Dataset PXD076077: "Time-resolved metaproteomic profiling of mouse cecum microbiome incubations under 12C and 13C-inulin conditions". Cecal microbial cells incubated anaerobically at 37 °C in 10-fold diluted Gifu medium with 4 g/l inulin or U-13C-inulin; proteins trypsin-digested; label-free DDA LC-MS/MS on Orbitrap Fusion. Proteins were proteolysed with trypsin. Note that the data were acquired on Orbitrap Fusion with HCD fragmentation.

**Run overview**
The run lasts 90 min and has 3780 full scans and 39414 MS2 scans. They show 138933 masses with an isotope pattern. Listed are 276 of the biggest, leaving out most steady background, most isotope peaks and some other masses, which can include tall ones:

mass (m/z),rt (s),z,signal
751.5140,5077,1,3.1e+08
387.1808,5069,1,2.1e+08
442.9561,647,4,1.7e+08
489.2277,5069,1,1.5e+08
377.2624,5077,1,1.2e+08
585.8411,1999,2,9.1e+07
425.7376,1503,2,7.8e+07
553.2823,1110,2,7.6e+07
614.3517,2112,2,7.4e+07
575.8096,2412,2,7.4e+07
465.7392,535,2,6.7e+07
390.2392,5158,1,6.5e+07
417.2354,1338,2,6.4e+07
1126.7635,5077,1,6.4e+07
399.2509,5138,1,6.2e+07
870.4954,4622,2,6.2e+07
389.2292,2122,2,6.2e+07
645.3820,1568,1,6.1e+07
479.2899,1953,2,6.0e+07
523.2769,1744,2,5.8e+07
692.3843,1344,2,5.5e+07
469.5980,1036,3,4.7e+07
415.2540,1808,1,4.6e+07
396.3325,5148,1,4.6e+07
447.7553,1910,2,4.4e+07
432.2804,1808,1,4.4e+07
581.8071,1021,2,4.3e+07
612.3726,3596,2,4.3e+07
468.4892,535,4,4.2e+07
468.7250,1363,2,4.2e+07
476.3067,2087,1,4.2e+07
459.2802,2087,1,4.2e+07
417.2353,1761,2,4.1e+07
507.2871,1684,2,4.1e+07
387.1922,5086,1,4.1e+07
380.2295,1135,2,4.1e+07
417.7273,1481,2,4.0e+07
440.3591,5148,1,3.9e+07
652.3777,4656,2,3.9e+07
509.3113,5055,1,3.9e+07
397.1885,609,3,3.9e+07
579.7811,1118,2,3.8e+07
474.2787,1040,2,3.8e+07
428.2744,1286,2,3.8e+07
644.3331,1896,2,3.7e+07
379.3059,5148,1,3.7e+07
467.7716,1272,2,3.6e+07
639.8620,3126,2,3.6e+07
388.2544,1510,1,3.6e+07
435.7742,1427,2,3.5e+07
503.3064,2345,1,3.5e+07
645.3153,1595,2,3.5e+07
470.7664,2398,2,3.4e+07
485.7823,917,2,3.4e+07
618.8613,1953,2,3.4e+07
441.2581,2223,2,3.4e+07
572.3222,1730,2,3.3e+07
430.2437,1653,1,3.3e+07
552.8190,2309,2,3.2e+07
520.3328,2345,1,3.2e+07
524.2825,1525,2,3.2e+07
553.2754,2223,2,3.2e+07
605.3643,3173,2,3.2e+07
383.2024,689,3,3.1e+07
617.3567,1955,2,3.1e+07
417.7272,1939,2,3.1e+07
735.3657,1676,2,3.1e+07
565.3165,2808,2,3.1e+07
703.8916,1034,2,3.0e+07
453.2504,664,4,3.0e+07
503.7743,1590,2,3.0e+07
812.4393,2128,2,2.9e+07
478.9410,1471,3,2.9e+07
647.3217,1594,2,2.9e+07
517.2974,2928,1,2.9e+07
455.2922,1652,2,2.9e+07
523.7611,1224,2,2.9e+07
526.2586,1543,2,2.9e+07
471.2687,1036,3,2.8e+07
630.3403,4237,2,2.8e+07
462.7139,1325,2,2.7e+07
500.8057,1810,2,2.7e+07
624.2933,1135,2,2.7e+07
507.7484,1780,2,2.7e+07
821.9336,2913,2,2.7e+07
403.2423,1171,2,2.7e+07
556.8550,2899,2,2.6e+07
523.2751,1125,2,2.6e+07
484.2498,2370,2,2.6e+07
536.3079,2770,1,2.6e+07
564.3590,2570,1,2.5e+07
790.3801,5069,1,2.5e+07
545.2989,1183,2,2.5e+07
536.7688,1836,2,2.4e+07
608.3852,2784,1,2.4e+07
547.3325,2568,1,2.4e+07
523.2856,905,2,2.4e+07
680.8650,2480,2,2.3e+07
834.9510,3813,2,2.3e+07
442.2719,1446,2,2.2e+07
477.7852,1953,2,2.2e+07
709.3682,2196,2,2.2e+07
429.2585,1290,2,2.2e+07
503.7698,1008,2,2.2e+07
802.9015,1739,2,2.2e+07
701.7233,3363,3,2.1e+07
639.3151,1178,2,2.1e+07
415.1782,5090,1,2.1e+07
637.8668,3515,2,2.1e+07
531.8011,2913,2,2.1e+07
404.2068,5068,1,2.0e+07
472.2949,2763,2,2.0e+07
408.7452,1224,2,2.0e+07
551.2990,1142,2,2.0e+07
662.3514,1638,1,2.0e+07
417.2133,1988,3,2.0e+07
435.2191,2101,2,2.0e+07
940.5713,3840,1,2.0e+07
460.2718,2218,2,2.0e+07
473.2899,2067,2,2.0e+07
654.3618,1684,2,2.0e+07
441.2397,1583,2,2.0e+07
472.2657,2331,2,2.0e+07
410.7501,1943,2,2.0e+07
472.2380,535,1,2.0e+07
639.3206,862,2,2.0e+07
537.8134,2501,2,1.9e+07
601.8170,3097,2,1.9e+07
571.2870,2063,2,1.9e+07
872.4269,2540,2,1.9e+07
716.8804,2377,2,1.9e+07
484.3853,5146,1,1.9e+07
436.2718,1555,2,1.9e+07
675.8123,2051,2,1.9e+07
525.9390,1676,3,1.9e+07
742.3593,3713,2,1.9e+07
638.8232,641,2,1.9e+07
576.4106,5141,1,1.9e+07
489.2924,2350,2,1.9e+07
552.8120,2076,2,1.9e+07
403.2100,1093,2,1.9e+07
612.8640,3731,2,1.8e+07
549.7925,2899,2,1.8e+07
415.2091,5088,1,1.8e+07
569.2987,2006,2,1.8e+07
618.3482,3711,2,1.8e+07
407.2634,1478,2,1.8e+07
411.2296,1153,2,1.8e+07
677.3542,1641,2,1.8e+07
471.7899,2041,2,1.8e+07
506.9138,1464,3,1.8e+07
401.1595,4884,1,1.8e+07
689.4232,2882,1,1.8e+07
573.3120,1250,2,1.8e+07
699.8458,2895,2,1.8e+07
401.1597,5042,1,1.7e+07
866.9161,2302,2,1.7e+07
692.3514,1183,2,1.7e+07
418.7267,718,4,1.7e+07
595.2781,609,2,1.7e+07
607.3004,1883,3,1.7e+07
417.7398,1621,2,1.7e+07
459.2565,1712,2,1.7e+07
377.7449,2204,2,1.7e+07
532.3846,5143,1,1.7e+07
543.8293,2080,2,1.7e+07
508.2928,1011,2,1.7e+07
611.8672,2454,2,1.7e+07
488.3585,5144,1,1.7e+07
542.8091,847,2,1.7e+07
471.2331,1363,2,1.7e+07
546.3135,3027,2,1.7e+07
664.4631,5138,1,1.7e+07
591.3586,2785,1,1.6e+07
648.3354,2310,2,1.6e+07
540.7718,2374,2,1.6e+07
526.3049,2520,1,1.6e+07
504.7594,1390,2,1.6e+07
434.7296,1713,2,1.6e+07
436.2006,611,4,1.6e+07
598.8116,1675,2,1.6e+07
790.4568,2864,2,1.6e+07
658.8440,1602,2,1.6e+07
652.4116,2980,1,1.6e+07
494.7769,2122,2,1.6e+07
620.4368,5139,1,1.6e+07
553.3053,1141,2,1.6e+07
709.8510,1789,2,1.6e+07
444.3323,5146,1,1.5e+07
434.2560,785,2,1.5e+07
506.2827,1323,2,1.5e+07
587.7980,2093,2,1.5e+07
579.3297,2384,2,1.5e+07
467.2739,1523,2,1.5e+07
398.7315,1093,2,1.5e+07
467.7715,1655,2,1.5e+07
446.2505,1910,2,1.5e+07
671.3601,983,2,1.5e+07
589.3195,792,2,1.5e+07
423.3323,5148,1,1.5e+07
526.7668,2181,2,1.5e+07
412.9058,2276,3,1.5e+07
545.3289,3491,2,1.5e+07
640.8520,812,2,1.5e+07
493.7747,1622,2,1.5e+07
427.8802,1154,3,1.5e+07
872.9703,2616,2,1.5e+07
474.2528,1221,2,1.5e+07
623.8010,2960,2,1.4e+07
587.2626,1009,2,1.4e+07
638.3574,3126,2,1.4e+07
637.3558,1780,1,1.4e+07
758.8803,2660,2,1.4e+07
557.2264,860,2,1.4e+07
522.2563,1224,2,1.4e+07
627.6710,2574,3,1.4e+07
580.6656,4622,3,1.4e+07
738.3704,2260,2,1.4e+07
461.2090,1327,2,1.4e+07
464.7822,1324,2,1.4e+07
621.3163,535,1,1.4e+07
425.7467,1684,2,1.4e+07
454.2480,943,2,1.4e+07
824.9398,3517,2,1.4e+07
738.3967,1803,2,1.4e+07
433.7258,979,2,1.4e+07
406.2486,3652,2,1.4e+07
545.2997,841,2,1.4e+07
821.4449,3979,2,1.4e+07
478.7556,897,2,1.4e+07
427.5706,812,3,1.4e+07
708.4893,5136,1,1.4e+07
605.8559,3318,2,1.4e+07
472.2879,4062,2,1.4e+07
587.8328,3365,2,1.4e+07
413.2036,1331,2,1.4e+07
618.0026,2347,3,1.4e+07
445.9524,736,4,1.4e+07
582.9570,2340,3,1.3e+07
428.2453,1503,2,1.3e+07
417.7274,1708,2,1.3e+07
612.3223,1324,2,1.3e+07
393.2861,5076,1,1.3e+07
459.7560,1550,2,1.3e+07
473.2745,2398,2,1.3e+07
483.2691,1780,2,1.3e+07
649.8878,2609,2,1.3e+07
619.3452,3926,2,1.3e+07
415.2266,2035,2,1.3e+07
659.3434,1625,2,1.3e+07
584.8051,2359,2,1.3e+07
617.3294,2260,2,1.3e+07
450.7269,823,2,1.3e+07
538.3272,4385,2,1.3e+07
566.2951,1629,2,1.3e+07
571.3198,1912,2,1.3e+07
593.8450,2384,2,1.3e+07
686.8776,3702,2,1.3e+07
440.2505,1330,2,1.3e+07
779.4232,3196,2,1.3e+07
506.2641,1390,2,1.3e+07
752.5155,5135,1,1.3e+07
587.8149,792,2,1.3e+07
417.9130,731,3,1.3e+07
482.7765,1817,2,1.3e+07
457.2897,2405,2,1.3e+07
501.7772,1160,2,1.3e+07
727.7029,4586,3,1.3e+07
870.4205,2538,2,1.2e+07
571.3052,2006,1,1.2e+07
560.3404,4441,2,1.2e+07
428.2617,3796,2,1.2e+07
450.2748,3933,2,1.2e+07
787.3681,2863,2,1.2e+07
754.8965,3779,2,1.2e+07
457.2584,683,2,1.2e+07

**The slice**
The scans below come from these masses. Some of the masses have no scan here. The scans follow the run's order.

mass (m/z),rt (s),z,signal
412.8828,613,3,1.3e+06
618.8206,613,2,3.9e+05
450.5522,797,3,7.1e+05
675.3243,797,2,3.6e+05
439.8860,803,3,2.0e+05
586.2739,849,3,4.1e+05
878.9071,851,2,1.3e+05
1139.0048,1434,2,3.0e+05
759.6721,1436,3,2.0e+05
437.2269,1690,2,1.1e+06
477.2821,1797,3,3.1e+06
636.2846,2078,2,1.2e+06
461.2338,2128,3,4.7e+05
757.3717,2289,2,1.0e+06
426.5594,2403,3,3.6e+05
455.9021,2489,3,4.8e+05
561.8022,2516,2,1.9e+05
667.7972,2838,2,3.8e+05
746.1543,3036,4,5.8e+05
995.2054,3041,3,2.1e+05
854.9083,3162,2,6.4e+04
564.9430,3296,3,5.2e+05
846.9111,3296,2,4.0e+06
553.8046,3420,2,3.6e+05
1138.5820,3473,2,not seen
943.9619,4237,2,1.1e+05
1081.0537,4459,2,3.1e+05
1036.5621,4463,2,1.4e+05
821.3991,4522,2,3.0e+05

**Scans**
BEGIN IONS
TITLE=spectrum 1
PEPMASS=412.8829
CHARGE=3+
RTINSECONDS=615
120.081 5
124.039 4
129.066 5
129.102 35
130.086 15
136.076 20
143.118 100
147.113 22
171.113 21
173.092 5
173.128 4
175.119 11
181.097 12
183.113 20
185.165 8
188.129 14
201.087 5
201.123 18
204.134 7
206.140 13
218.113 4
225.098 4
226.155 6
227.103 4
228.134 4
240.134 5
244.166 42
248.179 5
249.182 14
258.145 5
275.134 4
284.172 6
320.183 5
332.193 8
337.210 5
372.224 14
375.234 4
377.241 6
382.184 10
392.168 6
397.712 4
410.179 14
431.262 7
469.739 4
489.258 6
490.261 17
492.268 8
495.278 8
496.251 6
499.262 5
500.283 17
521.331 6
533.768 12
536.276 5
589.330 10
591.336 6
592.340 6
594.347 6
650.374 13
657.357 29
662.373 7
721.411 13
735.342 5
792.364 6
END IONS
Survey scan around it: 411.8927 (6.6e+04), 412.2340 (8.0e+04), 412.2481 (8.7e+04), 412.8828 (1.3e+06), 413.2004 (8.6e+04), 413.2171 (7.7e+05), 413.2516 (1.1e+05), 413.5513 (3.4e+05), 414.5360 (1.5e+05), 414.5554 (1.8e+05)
Best candidate: GLGAGSHPEVGQK
Conf.: 99%
Close rivals: none
Peak assignments: 147.113 [y1+], 332.193 [y3+], 431.262 [y4+], 657.357 [y6+], 397.712 [y7++], 469.739 [y9++], 533.768 [y11++], 171.113 [b2+], 228.134 [b3+], 129.102 [y1-H2O+], 130.086 [y1-NH3+], 258.145 [y2-NH3+], 496.251 [y10-H2O++], 143.118 [a2+]

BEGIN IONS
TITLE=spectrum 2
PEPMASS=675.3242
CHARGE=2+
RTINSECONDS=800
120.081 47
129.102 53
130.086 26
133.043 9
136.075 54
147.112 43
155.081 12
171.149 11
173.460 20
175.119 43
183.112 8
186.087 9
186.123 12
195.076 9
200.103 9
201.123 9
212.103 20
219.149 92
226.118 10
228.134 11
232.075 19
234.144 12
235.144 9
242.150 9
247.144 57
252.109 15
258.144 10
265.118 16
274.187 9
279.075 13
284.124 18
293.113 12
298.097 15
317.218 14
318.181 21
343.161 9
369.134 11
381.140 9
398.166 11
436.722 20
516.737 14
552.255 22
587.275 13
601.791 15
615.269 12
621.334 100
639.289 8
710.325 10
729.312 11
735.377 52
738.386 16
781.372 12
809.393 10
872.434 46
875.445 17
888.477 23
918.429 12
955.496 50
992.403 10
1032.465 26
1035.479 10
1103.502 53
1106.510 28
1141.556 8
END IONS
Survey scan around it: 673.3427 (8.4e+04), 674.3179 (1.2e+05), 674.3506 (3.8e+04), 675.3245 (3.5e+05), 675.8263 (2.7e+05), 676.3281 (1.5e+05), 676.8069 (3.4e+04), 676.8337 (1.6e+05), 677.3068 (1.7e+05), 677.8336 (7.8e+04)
Best candidate: FVAC[Carbamidomethyl]HNPSYVR
Conf.: 99%
Close rivals: none
Peak assignments: 175.119 [y1+], 274.187 [y2+], 621.334 [y5+], 735.377 [y6+], 872.434 [y7+], 436.722 [y7++], 1032.465 [y8+], 516.737 [y8++], 1103.502 [y9+], 552.255 [y9++], 601.791 [y10++], 247.144 [b2+], 318.181 [b3+], 615.269 [b5+], 729.312 [b6+], 219.149 [a2+], 587.275 [a5+], 212.103 [int. NP], 232.075 [int. AC[Carbamidomethyl]], 252.109 [int. HN], 298.097 [int. C[Carbamidomethyl]H], 369.134 [int. AC[Carbamidomethyl]H], 120.081 [immonium F], 133.043 [immonium C(cam)], 136.075 [immonium Y]

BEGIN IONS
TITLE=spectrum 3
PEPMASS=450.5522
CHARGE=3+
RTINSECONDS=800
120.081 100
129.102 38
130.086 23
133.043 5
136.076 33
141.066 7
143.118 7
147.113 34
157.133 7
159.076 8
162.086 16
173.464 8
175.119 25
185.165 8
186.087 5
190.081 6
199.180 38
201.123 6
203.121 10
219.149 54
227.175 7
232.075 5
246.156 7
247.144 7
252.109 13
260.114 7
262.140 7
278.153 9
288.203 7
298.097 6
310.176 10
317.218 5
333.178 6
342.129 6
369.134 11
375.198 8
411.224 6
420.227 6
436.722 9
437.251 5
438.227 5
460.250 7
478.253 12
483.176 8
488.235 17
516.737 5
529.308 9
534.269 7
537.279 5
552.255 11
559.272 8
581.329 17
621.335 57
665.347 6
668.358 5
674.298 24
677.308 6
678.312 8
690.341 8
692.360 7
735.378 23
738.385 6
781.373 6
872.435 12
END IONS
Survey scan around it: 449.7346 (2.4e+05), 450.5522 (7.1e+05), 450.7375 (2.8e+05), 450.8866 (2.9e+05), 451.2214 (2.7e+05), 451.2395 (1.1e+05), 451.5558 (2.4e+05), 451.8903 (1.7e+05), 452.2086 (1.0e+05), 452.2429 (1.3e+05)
Same neutral mass as scan 2, at another charge and at about the same time. The peaks in common include scan 2's b2+, y1+, y5+, y6+, y7+, y7++, y8++ and y9++.
Best candidate: FVAC[Carbamidomethyl]HNPSYVR
Conf.: 99%
Close rivals: none
Peak assignments: 175.119 [y1+], 437.251 [y3+], 621.335 [y5+], 735.378 [y6+], 872.435 [y7+], 436.722 [y7++], 516.737 [y8++], 552.255 [y9++], 247.144 [b2+], 420.227 [y3-NH3+], 219.149 [a2+], 232.075 [int. AC[Carbamidomethyl]], 252.109 [int. HN], 298.097 [int. C[Carbamidomethyl]H], 369.134 [int. AC[Carbamidomethyl]H], 483.176 [int. AC[Carbamidomethyl]HN], 120.081 [immonium F], 133.043 [immonium C(cam)], 136.076 [immonium Y]

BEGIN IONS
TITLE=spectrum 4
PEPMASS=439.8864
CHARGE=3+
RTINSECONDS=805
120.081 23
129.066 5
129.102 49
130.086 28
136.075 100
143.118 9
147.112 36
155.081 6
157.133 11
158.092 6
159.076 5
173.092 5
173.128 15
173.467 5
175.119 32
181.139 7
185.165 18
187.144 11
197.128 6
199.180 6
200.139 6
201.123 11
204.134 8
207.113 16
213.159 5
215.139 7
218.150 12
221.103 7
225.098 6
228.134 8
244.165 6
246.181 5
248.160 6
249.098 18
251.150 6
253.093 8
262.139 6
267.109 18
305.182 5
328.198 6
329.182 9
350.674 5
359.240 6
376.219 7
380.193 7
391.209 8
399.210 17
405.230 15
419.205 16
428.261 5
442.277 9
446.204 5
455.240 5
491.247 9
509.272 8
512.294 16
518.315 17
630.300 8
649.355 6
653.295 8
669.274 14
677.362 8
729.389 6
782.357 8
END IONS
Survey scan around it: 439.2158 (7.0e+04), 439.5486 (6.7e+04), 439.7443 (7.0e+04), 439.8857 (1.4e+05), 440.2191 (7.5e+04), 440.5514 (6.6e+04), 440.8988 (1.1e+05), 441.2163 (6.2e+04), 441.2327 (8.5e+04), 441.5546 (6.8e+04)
Best candidate: AYDHQLVDASAK
Conf.: 90%
Close rivals: none
Peak assignments: 147.112 [y1+], 218.150 [y2+], 305.182 [y3+], 376.219 [y4+], 491.247 [y5+], 129.102 [y1-H2O+], 130.086 [y1-NH3+], 200.139 [y2-H2O+], 201.123 [y2-NH3+], 207.113 [a2+], 136.075 [immonium Y]

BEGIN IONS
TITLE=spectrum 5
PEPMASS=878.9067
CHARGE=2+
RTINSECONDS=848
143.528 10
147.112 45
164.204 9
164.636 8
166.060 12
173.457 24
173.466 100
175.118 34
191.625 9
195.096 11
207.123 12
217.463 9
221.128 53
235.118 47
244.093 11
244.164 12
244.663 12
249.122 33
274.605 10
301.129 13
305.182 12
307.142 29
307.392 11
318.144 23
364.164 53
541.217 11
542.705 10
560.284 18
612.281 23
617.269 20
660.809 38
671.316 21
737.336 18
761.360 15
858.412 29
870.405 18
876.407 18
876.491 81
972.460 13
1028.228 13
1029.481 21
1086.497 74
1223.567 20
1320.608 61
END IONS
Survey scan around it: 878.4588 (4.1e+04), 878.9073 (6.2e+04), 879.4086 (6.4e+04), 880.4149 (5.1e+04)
Best candidate: TFSTPHGGGGPGSGPVGC[Carbamidomethyl]K
Conf.: 99%
Close rivals: none
Peak assignments: 147.112 [y1+], 307.142 [y2+], 364.164 [y3+], 560.284 [y5+], 761.360 [y8+], 858.412 [y9+], 972.460 [y11+], 1029.481 [y12+], 1086.497 [y13+], 1223.567 [y14+], 612.281 [y14++], 1320.608 [y15+], 660.809 [y15++], 249.122 [b2+], 671.316 [b6+], 318.144 [b3-H2O+], 221.128 [a2+], 207.123 [int. PH-CO], 235.118 [int. PH]

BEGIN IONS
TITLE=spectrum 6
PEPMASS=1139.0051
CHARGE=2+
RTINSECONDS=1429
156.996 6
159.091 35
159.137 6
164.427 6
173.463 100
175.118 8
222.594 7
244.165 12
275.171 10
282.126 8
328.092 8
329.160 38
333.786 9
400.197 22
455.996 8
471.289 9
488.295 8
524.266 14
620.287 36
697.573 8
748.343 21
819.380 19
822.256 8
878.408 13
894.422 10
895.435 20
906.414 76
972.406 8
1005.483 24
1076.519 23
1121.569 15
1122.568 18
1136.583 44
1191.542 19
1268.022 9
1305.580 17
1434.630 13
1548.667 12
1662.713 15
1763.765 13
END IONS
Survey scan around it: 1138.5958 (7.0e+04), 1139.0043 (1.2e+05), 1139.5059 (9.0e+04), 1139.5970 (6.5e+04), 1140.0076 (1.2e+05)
Best candidate: AAWANTNNENDAVSAQTDEQK
Conf.: 99%
Close rivals: none
Peak assignments: 275.171 [y2+], 620.287 [y5+], 748.343 [y6+], 819.380 [y7+], 906.414 [y8+], 1005.483 [y9+], 1076.519 [y10+], 1191.542 [y11+], 1305.580 [y12+], 1434.630 [y13+], 1548.667 [y14+], 1662.713 [y15+], 1763.765 [y16+], 329.160 [b3+], 400.197 [b4+], 972.406 [b9+], 159.091 [immonium W]

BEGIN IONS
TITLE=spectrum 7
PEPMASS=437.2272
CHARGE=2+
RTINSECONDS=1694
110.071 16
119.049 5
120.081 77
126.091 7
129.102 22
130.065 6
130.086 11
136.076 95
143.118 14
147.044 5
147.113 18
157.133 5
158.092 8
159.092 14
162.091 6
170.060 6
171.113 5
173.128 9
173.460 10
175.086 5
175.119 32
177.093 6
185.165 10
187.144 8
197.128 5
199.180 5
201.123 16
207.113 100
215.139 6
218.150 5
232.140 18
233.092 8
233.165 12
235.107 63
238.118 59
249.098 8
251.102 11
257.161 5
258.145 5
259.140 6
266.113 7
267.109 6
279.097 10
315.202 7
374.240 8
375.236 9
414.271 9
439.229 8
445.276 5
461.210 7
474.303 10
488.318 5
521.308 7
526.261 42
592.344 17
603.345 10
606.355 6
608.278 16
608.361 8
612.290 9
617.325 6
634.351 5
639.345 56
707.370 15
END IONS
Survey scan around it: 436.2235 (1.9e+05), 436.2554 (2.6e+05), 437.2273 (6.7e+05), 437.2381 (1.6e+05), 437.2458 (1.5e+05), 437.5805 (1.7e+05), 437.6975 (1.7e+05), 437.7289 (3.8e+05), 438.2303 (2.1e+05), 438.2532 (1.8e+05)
Best candidate: SFLSYTR
Conf.: 55%
Close rivals: none
Peak assignments: 175.119 [y1+], 439.229 [y3+], 526.261 [y4+], 639.345 [y5+], 235.107 [b2+], 158.092 [y1-NH3+], 259.140 [y2-NH3+], 207.113 [a2+], 173.128 [int. LS-CO], 201.123 [int. LS], 233.092 [int. SY-H2O], 251.102 [int. SY], 120.081 [immonium F], 136.076 [immonium Y]

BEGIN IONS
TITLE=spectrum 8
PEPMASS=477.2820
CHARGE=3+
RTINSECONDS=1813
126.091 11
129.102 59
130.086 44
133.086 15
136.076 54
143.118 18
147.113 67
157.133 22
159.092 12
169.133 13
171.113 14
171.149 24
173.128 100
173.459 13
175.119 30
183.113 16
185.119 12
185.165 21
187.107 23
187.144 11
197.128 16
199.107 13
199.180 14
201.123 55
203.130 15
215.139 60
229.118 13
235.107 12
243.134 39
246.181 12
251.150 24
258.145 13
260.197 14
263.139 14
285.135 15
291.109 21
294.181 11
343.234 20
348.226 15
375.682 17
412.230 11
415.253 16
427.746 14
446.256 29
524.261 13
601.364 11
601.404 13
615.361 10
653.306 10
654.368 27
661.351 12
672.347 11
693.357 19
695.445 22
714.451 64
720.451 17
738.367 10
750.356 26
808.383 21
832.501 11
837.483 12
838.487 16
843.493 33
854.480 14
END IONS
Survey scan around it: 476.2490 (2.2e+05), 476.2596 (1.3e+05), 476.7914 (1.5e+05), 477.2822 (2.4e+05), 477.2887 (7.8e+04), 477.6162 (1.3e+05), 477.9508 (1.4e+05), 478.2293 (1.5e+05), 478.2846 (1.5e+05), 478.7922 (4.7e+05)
Best candidate: TVLHFHPAIAPVK
Conf.: 50%
Close rivals: TVLHFHPALAPVK, probability 50%
The I/L forms fit the peaks equally well.
Peak assignments (first sequence): 147.113 [y1+], 246.181 [y2+], 343.234 [y3+], 695.445 [y7+], 348.226 [y7++], 832.501 [y8+], 615.361 [y11++], 201.123 [b2+], 129.102 [y1-H2O+], 130.086 [y1-NH3+], 183.113 [b2-H2O+], 173.128 [a2+]

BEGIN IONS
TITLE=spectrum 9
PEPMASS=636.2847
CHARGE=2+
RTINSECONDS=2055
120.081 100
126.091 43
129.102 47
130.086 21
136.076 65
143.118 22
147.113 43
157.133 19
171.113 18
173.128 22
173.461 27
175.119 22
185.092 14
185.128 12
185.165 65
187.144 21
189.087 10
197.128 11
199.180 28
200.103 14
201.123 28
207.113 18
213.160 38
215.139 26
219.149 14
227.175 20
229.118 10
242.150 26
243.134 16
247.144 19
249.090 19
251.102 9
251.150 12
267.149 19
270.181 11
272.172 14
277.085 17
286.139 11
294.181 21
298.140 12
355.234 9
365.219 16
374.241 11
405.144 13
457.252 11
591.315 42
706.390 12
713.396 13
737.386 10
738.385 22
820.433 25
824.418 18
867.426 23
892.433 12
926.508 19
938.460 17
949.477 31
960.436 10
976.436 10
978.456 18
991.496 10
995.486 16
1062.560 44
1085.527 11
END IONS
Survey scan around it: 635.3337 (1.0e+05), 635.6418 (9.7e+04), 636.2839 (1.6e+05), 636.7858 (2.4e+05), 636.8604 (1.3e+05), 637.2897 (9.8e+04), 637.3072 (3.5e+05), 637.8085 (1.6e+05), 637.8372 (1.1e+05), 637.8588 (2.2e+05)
Best candidate: M[Oxidation]EQEFPEAFK
Conf.: 99%
Close rivals: none
Peak assignments: 147.113 [y1+], 294.181 [y2+], 365.219 [y3+], 591.315 [y5+], 738.385 [y6+], 867.426 [y7+], 995.486 [y8+], 277.085 [b2+], 405.144 [b3+], 129.102 [y1-H2O+], 130.086 [y1-NH3+], 978.456 [y8-NH3+], 249.090 [a2+], 298.140 [int. PEA], 120.081 [immonium F]

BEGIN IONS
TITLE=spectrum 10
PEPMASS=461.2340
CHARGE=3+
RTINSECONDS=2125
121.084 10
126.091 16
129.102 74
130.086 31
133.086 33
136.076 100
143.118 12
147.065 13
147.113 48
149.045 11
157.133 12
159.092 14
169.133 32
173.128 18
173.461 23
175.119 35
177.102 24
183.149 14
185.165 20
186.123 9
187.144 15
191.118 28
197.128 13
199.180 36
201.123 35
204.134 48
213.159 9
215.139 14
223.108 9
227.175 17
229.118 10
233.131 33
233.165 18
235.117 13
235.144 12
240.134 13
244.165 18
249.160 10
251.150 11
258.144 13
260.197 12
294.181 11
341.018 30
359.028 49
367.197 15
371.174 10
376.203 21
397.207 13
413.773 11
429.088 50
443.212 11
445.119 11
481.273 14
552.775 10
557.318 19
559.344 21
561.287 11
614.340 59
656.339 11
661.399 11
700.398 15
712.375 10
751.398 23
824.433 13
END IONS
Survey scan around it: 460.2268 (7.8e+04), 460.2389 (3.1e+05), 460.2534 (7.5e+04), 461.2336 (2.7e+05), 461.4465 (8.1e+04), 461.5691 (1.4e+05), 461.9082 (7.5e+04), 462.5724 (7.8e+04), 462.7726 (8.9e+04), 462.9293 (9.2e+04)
Best candidate: M[Oxidation]IC[Carbamidomethyl]PLHGPVWR
Conf.: 99%
Close rivals: none
Peak assignments: 175.119 [y1+], 557.318 [y4+], 614.340 [y5+], 751.398 [y6+], 376.203 [y6++], 481.273 [y8++], 561.287 [y9++], 552.775 [y9-NH3++], 197.128 [b2-CH4SO+], 233.131 [a2+], 159.092 [immonium W]

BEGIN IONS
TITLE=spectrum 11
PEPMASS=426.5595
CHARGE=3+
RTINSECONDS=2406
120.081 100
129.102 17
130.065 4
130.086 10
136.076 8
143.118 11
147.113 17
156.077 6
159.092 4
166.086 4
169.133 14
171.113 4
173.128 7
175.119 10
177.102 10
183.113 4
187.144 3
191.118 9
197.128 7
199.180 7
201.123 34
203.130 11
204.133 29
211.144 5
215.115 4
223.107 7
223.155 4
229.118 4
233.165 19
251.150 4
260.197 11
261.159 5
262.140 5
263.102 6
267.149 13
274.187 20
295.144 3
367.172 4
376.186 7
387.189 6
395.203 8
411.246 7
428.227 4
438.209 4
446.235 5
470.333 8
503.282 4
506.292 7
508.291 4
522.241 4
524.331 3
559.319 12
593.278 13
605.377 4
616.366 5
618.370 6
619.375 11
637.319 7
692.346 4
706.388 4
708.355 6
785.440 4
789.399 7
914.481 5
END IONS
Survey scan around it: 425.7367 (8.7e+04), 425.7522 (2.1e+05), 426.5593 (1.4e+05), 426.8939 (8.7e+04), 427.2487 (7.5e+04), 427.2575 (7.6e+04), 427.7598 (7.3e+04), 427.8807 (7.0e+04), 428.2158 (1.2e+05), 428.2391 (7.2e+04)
Best candidate: LFDIPVAGTHAH
Conf.: 98%
Close rivals: none
Peak assignments: 156.077 [y1+], 522.241 [y5+], 593.278 [y6+], 692.346 [y7+], 789.399 [y8+], 395.203 [y8++], 261.159 [b2+], 376.186 [b3+], 233.165 [a2+], 367.172 [int. AGTH], 120.081 [immonium F]

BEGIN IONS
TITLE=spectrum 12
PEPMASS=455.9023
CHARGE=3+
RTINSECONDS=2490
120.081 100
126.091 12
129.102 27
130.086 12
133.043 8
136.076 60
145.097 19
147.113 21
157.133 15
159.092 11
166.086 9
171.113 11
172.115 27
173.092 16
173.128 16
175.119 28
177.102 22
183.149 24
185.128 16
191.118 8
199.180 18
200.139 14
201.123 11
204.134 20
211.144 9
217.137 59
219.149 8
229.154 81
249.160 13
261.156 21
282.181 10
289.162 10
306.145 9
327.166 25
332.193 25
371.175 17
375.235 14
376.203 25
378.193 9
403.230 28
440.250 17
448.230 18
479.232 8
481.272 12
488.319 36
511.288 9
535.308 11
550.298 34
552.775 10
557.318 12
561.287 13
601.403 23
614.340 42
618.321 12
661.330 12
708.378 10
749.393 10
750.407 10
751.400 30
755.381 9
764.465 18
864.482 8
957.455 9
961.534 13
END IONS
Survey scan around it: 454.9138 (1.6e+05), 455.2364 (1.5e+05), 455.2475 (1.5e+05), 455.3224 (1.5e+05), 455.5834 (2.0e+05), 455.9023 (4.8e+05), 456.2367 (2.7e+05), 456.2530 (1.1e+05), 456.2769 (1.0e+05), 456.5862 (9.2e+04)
Compared with scan 10, this peptide measures about 16.00 Da lighter. The peaks in common include that scan's y1+, y4+, y5+, y6+, y6++, y8++ and y9++.
Best candidate: MIC[Carbamidomethyl]PLHGPVWR
Conf.: 99%
Close rivals: none
Peak assignments: 175.119 [y1+], 557.318 [y4+], 614.340 [y5+], 751.400 [y6+], 376.203 [y6++], 864.482 [y7+], 961.534 [y8+], 481.272 [y8++], 561.287 [y9++], 552.775 [y9-NH3++], 217.137 [a2+], 371.175 [int. IC[Carbamidomethyl]P], 133.043 [immonium C(cam)], 159.092 [immonium W]

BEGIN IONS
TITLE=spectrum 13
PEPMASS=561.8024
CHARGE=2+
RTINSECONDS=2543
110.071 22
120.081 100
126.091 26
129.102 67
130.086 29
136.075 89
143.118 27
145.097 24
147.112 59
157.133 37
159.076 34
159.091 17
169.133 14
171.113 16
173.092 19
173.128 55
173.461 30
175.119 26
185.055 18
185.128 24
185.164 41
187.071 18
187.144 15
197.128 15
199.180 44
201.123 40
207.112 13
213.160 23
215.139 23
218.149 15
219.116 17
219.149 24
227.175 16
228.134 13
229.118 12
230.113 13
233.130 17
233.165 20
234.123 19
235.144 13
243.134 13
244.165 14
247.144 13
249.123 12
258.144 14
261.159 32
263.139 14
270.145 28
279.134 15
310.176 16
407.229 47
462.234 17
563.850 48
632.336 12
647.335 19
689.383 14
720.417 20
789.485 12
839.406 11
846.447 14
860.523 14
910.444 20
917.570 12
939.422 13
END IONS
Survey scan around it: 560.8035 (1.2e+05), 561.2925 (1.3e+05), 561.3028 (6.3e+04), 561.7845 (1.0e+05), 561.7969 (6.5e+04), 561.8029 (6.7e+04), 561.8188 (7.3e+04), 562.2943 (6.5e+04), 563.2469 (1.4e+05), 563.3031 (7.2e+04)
Best candidate: VLAAM[Oxidation]FEGLR
Conf.: 90%
Close rivals: none
Peak assignments: 175.119 [y1+], 839.406 [y7+], 910.444 [y8+], 213.160 [b2+], 846.447 [y8-CH4SO+], 185.164 [a2+], 120.081 [immonium F]

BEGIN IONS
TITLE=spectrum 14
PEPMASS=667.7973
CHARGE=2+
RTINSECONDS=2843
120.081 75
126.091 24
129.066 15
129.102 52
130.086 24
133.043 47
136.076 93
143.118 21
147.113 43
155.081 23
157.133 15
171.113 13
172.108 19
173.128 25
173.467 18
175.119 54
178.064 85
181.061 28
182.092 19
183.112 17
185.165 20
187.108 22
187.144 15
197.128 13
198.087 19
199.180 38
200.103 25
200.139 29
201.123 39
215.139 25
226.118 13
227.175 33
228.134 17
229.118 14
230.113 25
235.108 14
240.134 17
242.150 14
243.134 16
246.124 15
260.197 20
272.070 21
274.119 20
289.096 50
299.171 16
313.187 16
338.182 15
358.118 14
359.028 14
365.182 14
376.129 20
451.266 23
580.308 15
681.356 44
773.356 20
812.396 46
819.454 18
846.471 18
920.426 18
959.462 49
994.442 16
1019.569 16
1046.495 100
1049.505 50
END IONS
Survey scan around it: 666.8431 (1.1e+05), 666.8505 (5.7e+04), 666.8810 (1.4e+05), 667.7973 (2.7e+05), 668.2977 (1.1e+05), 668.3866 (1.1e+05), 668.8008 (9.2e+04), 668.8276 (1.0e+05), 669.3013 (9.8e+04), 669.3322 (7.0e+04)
Best candidate: C[Carbamidomethyl]QSFMTELYR
Conf.: 99%
Close rivals: none
Peak assignments: 175.119 [y1+], 338.182 [y2+], 451.266 [y3+], 580.308 [y4+], 681.356 [y5+], 812.396 [y6+], 959.462 [y7+], 1046.495 [y8+], 289.096 [b2+], 376.129 [b3+], 272.070 [b2-NH3+], 358.118 [b3-H2O+], 133.043 [a1+], 120.081 [immonium F], 136.076 [immonium Y]

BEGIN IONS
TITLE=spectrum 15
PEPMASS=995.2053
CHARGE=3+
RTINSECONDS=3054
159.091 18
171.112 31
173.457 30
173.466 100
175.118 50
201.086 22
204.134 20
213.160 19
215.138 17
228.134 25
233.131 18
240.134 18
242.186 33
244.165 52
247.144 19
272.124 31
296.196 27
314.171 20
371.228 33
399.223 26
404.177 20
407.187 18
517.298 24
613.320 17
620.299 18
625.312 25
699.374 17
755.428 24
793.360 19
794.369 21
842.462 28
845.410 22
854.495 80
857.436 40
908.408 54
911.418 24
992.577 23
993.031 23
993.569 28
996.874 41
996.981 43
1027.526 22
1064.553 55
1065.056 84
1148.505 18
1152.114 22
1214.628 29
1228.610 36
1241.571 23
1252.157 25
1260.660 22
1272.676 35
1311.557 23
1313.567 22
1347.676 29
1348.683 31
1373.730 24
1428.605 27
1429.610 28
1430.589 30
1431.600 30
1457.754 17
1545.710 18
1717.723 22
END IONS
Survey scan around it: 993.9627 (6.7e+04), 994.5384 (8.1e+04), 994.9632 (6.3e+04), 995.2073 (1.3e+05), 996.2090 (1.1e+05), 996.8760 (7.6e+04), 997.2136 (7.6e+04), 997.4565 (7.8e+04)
Best candidate: LKEIAEAVPNEPLVLHGGSGIPQDQIEK via the M+2 peak
Conf.: 90%
Close rivals: none
Peak assignments: 517.298 [y4+], 857.436 [y7+], 1228.610 [y12+], 1064.553 [y20++], 242.186 [b2+], 371.228 [b3+], 755.428 [b7+], 854.495 [b8+], 1065.056 [y20++ isotope]

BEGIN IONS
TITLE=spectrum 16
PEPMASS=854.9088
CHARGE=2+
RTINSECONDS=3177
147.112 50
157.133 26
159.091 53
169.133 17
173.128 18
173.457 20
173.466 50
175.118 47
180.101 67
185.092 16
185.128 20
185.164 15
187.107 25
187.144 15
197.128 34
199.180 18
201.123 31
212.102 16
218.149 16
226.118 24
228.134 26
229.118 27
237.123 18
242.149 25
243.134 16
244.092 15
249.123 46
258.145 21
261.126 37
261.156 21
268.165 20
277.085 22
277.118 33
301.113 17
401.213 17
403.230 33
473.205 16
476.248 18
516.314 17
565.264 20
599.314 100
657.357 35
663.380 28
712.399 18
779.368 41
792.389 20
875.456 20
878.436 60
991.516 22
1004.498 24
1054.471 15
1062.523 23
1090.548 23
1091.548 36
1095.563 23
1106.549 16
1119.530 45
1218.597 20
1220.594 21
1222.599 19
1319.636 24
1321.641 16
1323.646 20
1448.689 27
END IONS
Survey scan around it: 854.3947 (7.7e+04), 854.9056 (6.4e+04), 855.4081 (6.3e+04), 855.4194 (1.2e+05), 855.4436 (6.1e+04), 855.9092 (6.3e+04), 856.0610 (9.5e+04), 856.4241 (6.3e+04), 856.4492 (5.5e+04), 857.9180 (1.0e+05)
Best candidate: LM[Oxidation]ETVDEYIPTPER
Conf.: 99%
Close rivals: none
Peak assignments: 175.118 [y1+], 401.213 [y3+], 599.314 [y5+], 712.399 [y6+], 875.456 [y7+], 1004.498 [y8+], 1119.530 [y9+], 1218.597 [y10+], 1319.636 [y11+], 1448.689 [y12+], 261.126 [b2+], 197.128 [b2-CH4SO+], 473.205 [b4-H2O+]

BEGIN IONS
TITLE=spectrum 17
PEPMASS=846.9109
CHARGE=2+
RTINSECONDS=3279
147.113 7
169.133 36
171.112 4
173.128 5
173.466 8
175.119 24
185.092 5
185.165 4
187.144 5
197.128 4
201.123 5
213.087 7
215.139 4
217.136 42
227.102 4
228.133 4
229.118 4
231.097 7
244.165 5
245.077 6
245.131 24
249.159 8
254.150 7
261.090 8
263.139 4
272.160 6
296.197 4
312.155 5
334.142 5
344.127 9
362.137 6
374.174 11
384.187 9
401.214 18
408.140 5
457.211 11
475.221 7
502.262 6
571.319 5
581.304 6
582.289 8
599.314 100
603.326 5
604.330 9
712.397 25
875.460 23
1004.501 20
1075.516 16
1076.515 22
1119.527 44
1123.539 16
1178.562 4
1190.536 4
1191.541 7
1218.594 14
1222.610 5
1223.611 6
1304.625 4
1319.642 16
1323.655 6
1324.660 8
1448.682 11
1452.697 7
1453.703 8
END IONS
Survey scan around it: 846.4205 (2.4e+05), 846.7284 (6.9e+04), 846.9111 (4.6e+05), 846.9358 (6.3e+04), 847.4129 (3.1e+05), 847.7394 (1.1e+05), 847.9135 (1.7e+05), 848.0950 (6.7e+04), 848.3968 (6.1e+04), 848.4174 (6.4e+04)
Compared with scan 16, the neutral mass is about 16.00 Da lighter. The peaks in common include that scan's y5+, y6+, y7+, y8+, y9+, y10+, y11+ and y12+. Moved by the same mass: scan 16's b2+ to 245.131.
Best candidate: LMETVDEYIPTPER
Conf.: 99%
Close rivals: none
Peak assignments: 175.119 [y1+], 401.214 [y3+], 502.262 [y4+], 599.314 [y5+], 712.397 [y6+], 875.460 [y7+], 1004.501 [y8+], 1119.527 [y9+], 1218.594 [y10+], 1319.642 [y11+], 1448.682 [y12+], 245.131 [b2+], 374.174 [b3+], 475.221 [b4+], 384.187 [y3-NH3+], 581.304 [y5-H2O+], 582.289 [y5-NH3+], 457.211 [b4-H2O+], 217.136 [a2+], 173.128 [int. TV-CO], 201.123 [int. TV], 213.087 [int. ET-H2O], 227.102 [int. PE], 231.097 [int. ET], 245.077 [int. DE], 261.090 [int. ME], 344.127 [int. MET-H2O], 362.137 [int. MET], 408.140 [int. DEY]

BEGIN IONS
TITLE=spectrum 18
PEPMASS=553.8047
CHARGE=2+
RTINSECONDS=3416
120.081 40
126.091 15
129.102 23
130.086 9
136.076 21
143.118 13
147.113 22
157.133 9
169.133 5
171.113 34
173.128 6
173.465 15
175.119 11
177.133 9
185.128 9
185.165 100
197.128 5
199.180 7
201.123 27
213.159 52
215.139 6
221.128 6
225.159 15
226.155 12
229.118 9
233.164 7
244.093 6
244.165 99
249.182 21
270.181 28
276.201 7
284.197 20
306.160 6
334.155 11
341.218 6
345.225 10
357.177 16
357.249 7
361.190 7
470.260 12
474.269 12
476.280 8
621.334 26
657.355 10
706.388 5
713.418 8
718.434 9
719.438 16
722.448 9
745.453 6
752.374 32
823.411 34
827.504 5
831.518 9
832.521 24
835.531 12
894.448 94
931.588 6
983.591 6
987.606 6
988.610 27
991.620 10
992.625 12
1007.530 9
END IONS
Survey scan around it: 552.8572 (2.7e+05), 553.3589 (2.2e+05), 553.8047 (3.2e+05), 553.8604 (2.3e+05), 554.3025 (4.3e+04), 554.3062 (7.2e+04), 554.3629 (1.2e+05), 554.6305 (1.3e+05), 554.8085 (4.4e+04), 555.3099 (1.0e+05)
Against scan 13, the neutral mass is about 16.00 Da lighter. Shared peaks include that scan's b2+ and y1+. Moved by the same mass: that scan's y7+ to 823.411, y8+ to 894.448.
Best candidate: VLAAMFEGLR
Conf.: 99%
Close rivals: none
Peak assignments: 175.119 [y1+], 345.225 [y3+], 474.269 [y4+], 621.334 [y5+], 752.374 [y6+], 823.411 [y7+], 894.448 [y8+], 1007.530 [y9+], 213.159 [b2+], 284.197 [b3+], 185.165 [a2+], 120.081 [immonium F]

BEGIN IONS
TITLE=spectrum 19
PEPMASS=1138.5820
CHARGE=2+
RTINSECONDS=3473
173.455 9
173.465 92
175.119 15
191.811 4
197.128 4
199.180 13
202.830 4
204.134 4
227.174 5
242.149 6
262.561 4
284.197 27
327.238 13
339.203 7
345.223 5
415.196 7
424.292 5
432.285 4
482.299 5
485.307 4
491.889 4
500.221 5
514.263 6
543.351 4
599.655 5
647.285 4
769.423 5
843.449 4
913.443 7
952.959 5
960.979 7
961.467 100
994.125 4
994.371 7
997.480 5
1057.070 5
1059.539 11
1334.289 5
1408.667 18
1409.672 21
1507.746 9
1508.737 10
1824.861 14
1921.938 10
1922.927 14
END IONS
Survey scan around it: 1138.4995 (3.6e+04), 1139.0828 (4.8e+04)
Best candidate: not identified

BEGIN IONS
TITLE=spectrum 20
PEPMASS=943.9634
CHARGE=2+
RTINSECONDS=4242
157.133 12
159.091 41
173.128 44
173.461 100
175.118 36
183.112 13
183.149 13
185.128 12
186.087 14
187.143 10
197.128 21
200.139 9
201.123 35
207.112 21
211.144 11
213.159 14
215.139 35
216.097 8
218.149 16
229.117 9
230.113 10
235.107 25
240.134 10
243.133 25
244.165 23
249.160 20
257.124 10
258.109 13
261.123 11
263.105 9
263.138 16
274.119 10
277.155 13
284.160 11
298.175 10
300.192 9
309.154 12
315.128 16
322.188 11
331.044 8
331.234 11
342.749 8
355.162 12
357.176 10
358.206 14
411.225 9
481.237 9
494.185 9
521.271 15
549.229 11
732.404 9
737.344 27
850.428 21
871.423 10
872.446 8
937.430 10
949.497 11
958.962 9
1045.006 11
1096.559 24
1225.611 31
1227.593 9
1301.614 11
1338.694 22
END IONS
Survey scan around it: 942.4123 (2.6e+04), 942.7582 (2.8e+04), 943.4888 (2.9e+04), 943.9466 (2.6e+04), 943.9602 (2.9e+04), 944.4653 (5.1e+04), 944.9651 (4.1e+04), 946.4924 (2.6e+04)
Best candidate: YAGQEIQ[Deamidated]FVISEYNPK
Conf.: 90%
Close rivals: none
Peak assignments: 244.165 [y2+], 358.206 [y3+], 521.271 [y4+], 737.344 [y6+], 850.428 [y7+], 949.497 [y8+], 1096.559 [y9+], 1225.611 [y10+], 1338.694 [y11+], 235.107 [b2+], 549.229 [b5+], 274.119 [b3-H2O+], 207.112 [a2+], 257.124 [int. AGQ], 300.192 [int. VIS], 315.128 [int. GQE], 494.185 [int. SEYN]

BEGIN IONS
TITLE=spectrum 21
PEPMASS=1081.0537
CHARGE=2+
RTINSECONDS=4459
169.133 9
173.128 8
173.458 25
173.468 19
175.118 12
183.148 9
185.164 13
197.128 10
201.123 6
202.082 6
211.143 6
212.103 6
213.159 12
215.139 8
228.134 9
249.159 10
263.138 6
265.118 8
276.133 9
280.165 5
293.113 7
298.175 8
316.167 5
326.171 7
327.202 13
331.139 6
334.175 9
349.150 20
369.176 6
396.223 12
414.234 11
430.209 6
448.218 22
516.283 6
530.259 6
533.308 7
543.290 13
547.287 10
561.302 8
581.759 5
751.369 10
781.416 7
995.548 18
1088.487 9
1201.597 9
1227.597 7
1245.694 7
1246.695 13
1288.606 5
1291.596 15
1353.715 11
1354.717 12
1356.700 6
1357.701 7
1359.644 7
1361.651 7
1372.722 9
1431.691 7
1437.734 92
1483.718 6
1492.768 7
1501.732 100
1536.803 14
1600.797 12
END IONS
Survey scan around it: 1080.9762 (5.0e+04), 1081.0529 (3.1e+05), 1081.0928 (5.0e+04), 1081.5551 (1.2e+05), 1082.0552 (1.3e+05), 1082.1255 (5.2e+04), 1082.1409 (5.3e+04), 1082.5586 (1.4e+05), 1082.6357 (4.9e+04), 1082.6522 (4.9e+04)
Best candidate: VINSFVPLSEM[Oxidation]FGYATTLR
Conf.: 99%
Close rivals: none
Peak assignments: 175.118 [y1+], 781.416 [y7+], 1291.596 [y11+], 1501.732 [y13+], 751.369 [y13++], 213.159 [b2+], 327.202 [b3+], 414.234 [b4+], 561.302 [b5+], 1227.597 [y11-CH4SO+], 1437.734 [y13-CH4SO+], 1483.718 [y13-H2O+], 1536.803 [y14-CH4SO+], 396.223 [b4-H2O+], 543.290 [b5-H2O+], 185.164 [a2+], 533.308 [a5+], 169.133 [int. VP-CO], 173.128 [int. LS-CO], 183.148 [int. PL-CO], 197.128 [int. VP], 201.123 [int. LS], 202.082 [int. NS], 211.143 [int. PL], 215.139 [int. TL], 228.134 [int. IN], 280.165 [int. PLS-H2O], 298.175 [int. PLS], 316.167 [int. SFV-H2O], 331.139 [int. NSF-H2O], 334.175 [int. SFV], 349.150 [int. NSF], 448.218 [int. NSFV]

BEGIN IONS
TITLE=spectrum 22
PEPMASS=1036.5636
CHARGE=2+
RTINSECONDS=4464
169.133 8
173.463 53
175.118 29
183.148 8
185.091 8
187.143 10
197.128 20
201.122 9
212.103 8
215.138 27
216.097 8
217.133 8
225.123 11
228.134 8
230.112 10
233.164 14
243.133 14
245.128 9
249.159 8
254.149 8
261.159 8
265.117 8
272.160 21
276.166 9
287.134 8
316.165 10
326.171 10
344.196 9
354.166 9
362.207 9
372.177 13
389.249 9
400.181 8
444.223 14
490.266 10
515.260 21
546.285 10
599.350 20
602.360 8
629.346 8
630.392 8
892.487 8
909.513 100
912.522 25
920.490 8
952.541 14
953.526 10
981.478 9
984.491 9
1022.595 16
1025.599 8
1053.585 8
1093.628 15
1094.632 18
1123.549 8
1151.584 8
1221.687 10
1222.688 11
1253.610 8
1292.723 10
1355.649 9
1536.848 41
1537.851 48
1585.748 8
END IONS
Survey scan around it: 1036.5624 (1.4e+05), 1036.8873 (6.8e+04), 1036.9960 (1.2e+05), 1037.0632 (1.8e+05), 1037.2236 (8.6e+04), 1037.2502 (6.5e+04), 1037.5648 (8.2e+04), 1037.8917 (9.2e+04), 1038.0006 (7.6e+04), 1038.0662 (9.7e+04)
Best candidate: SAIYTPFAQAIPNVPVIDR
Conf.: 99%
Close rivals: none
Peak assignments: 175.118 [y1+], 599.350 [y5+], 909.513 [y8+], 1022.595 [y9+], 1093.628 [y10+], 1221.687 [y11+], 1292.723 [y12+], 1536.848 [y14+], 272.160 [b3+], 892.487 [y8-NH3+], 254.149 [b3-H2O+], 316.165 [int. PFA], 444.223 [int. PFAQ], 515.260 [int. PFAQA], 1094.632 [y10+ isotope], 1222.688 [y11+ isotope], 1537.851 [y14+ isotope]

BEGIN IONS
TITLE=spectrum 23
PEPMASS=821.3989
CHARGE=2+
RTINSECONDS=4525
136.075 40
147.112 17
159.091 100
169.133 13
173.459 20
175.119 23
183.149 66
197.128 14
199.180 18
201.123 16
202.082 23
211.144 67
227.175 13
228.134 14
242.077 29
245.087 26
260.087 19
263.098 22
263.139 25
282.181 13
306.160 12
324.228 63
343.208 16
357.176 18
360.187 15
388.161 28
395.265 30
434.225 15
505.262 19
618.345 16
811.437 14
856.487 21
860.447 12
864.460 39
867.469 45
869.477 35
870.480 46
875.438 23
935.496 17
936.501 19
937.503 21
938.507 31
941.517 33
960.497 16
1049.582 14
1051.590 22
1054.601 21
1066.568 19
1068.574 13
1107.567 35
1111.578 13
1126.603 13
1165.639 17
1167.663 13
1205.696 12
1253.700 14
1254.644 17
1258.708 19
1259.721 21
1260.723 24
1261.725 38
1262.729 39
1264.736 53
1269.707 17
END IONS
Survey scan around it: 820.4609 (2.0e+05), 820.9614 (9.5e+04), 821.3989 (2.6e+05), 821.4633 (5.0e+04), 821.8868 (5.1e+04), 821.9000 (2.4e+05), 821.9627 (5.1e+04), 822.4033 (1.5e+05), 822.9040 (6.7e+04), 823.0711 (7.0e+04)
Best candidate: SNWFFENVIATADK
Conf.: 99%
Close rivals: none
Peak assignments: 147.112 [y1+], 434.225 [y4+], 505.262 [y5+], 618.345 [y6+], 960.497 [y9+], 1107.567 [y10+], 1254.644 [y11+], 202.082 [b2+], 388.161 [b3+], 159.091 [immonium W]

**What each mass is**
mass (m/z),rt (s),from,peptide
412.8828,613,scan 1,GLGAGSHPEVGQK
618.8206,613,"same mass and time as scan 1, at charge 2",GLGAGSHPEVGQK
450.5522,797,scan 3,FVAC[Carbamidomethyl]HNPSYVR
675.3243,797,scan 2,FVAC[Carbamidomethyl]HNPSYVR
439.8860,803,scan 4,AYDHQLVDASAK
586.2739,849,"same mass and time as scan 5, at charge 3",TFSTPHGGGGPGSGPVGC[Carbamidomethyl]K
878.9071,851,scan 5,TFSTPHGGGGPGSGPVGC[Carbamidomethyl]K
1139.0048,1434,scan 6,AAWANTNNENDAVSAQTDEQK
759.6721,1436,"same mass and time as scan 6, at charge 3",AAWANTNNENDAVSAQTDEQK
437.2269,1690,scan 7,SFLSYTR (uncertain)
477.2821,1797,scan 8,TVLHFHPAIAPVK (I or L uncertain)
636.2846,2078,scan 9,M[Oxidation]EQEFPEAFK
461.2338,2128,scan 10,M[Oxidation]IC[Carbamidomethyl]PLHGPVWR
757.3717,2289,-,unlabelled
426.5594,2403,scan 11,LFDIPVAGTHAH
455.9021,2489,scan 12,MIC[Carbamidomethyl]PLHGPVWR
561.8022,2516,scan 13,VLAAM[Oxidation]FEGLR
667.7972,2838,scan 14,C[Carbamidomethyl]QSFMTELYR
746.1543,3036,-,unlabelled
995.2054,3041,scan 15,LKEIAEAVPNEPLVLHGGSGIPQDQIEK via the M+2 peak
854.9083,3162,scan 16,LM[Oxidation]ETVDEYIPTPER
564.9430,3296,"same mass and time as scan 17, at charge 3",LMETVDEYIPTPER
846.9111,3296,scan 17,LMETVDEYIPTPER
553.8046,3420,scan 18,VLAAMFEGLR
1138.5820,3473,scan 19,unlabelled
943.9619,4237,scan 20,YAGQEIQ[Deamidated]FVISEYNPK
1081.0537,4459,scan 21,VINSFVPLSEM[Oxidation]FGYATTLR
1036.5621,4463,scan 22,SAIYTPFAQAIPNVPVIDR
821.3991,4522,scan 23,SNWFFENVIATADK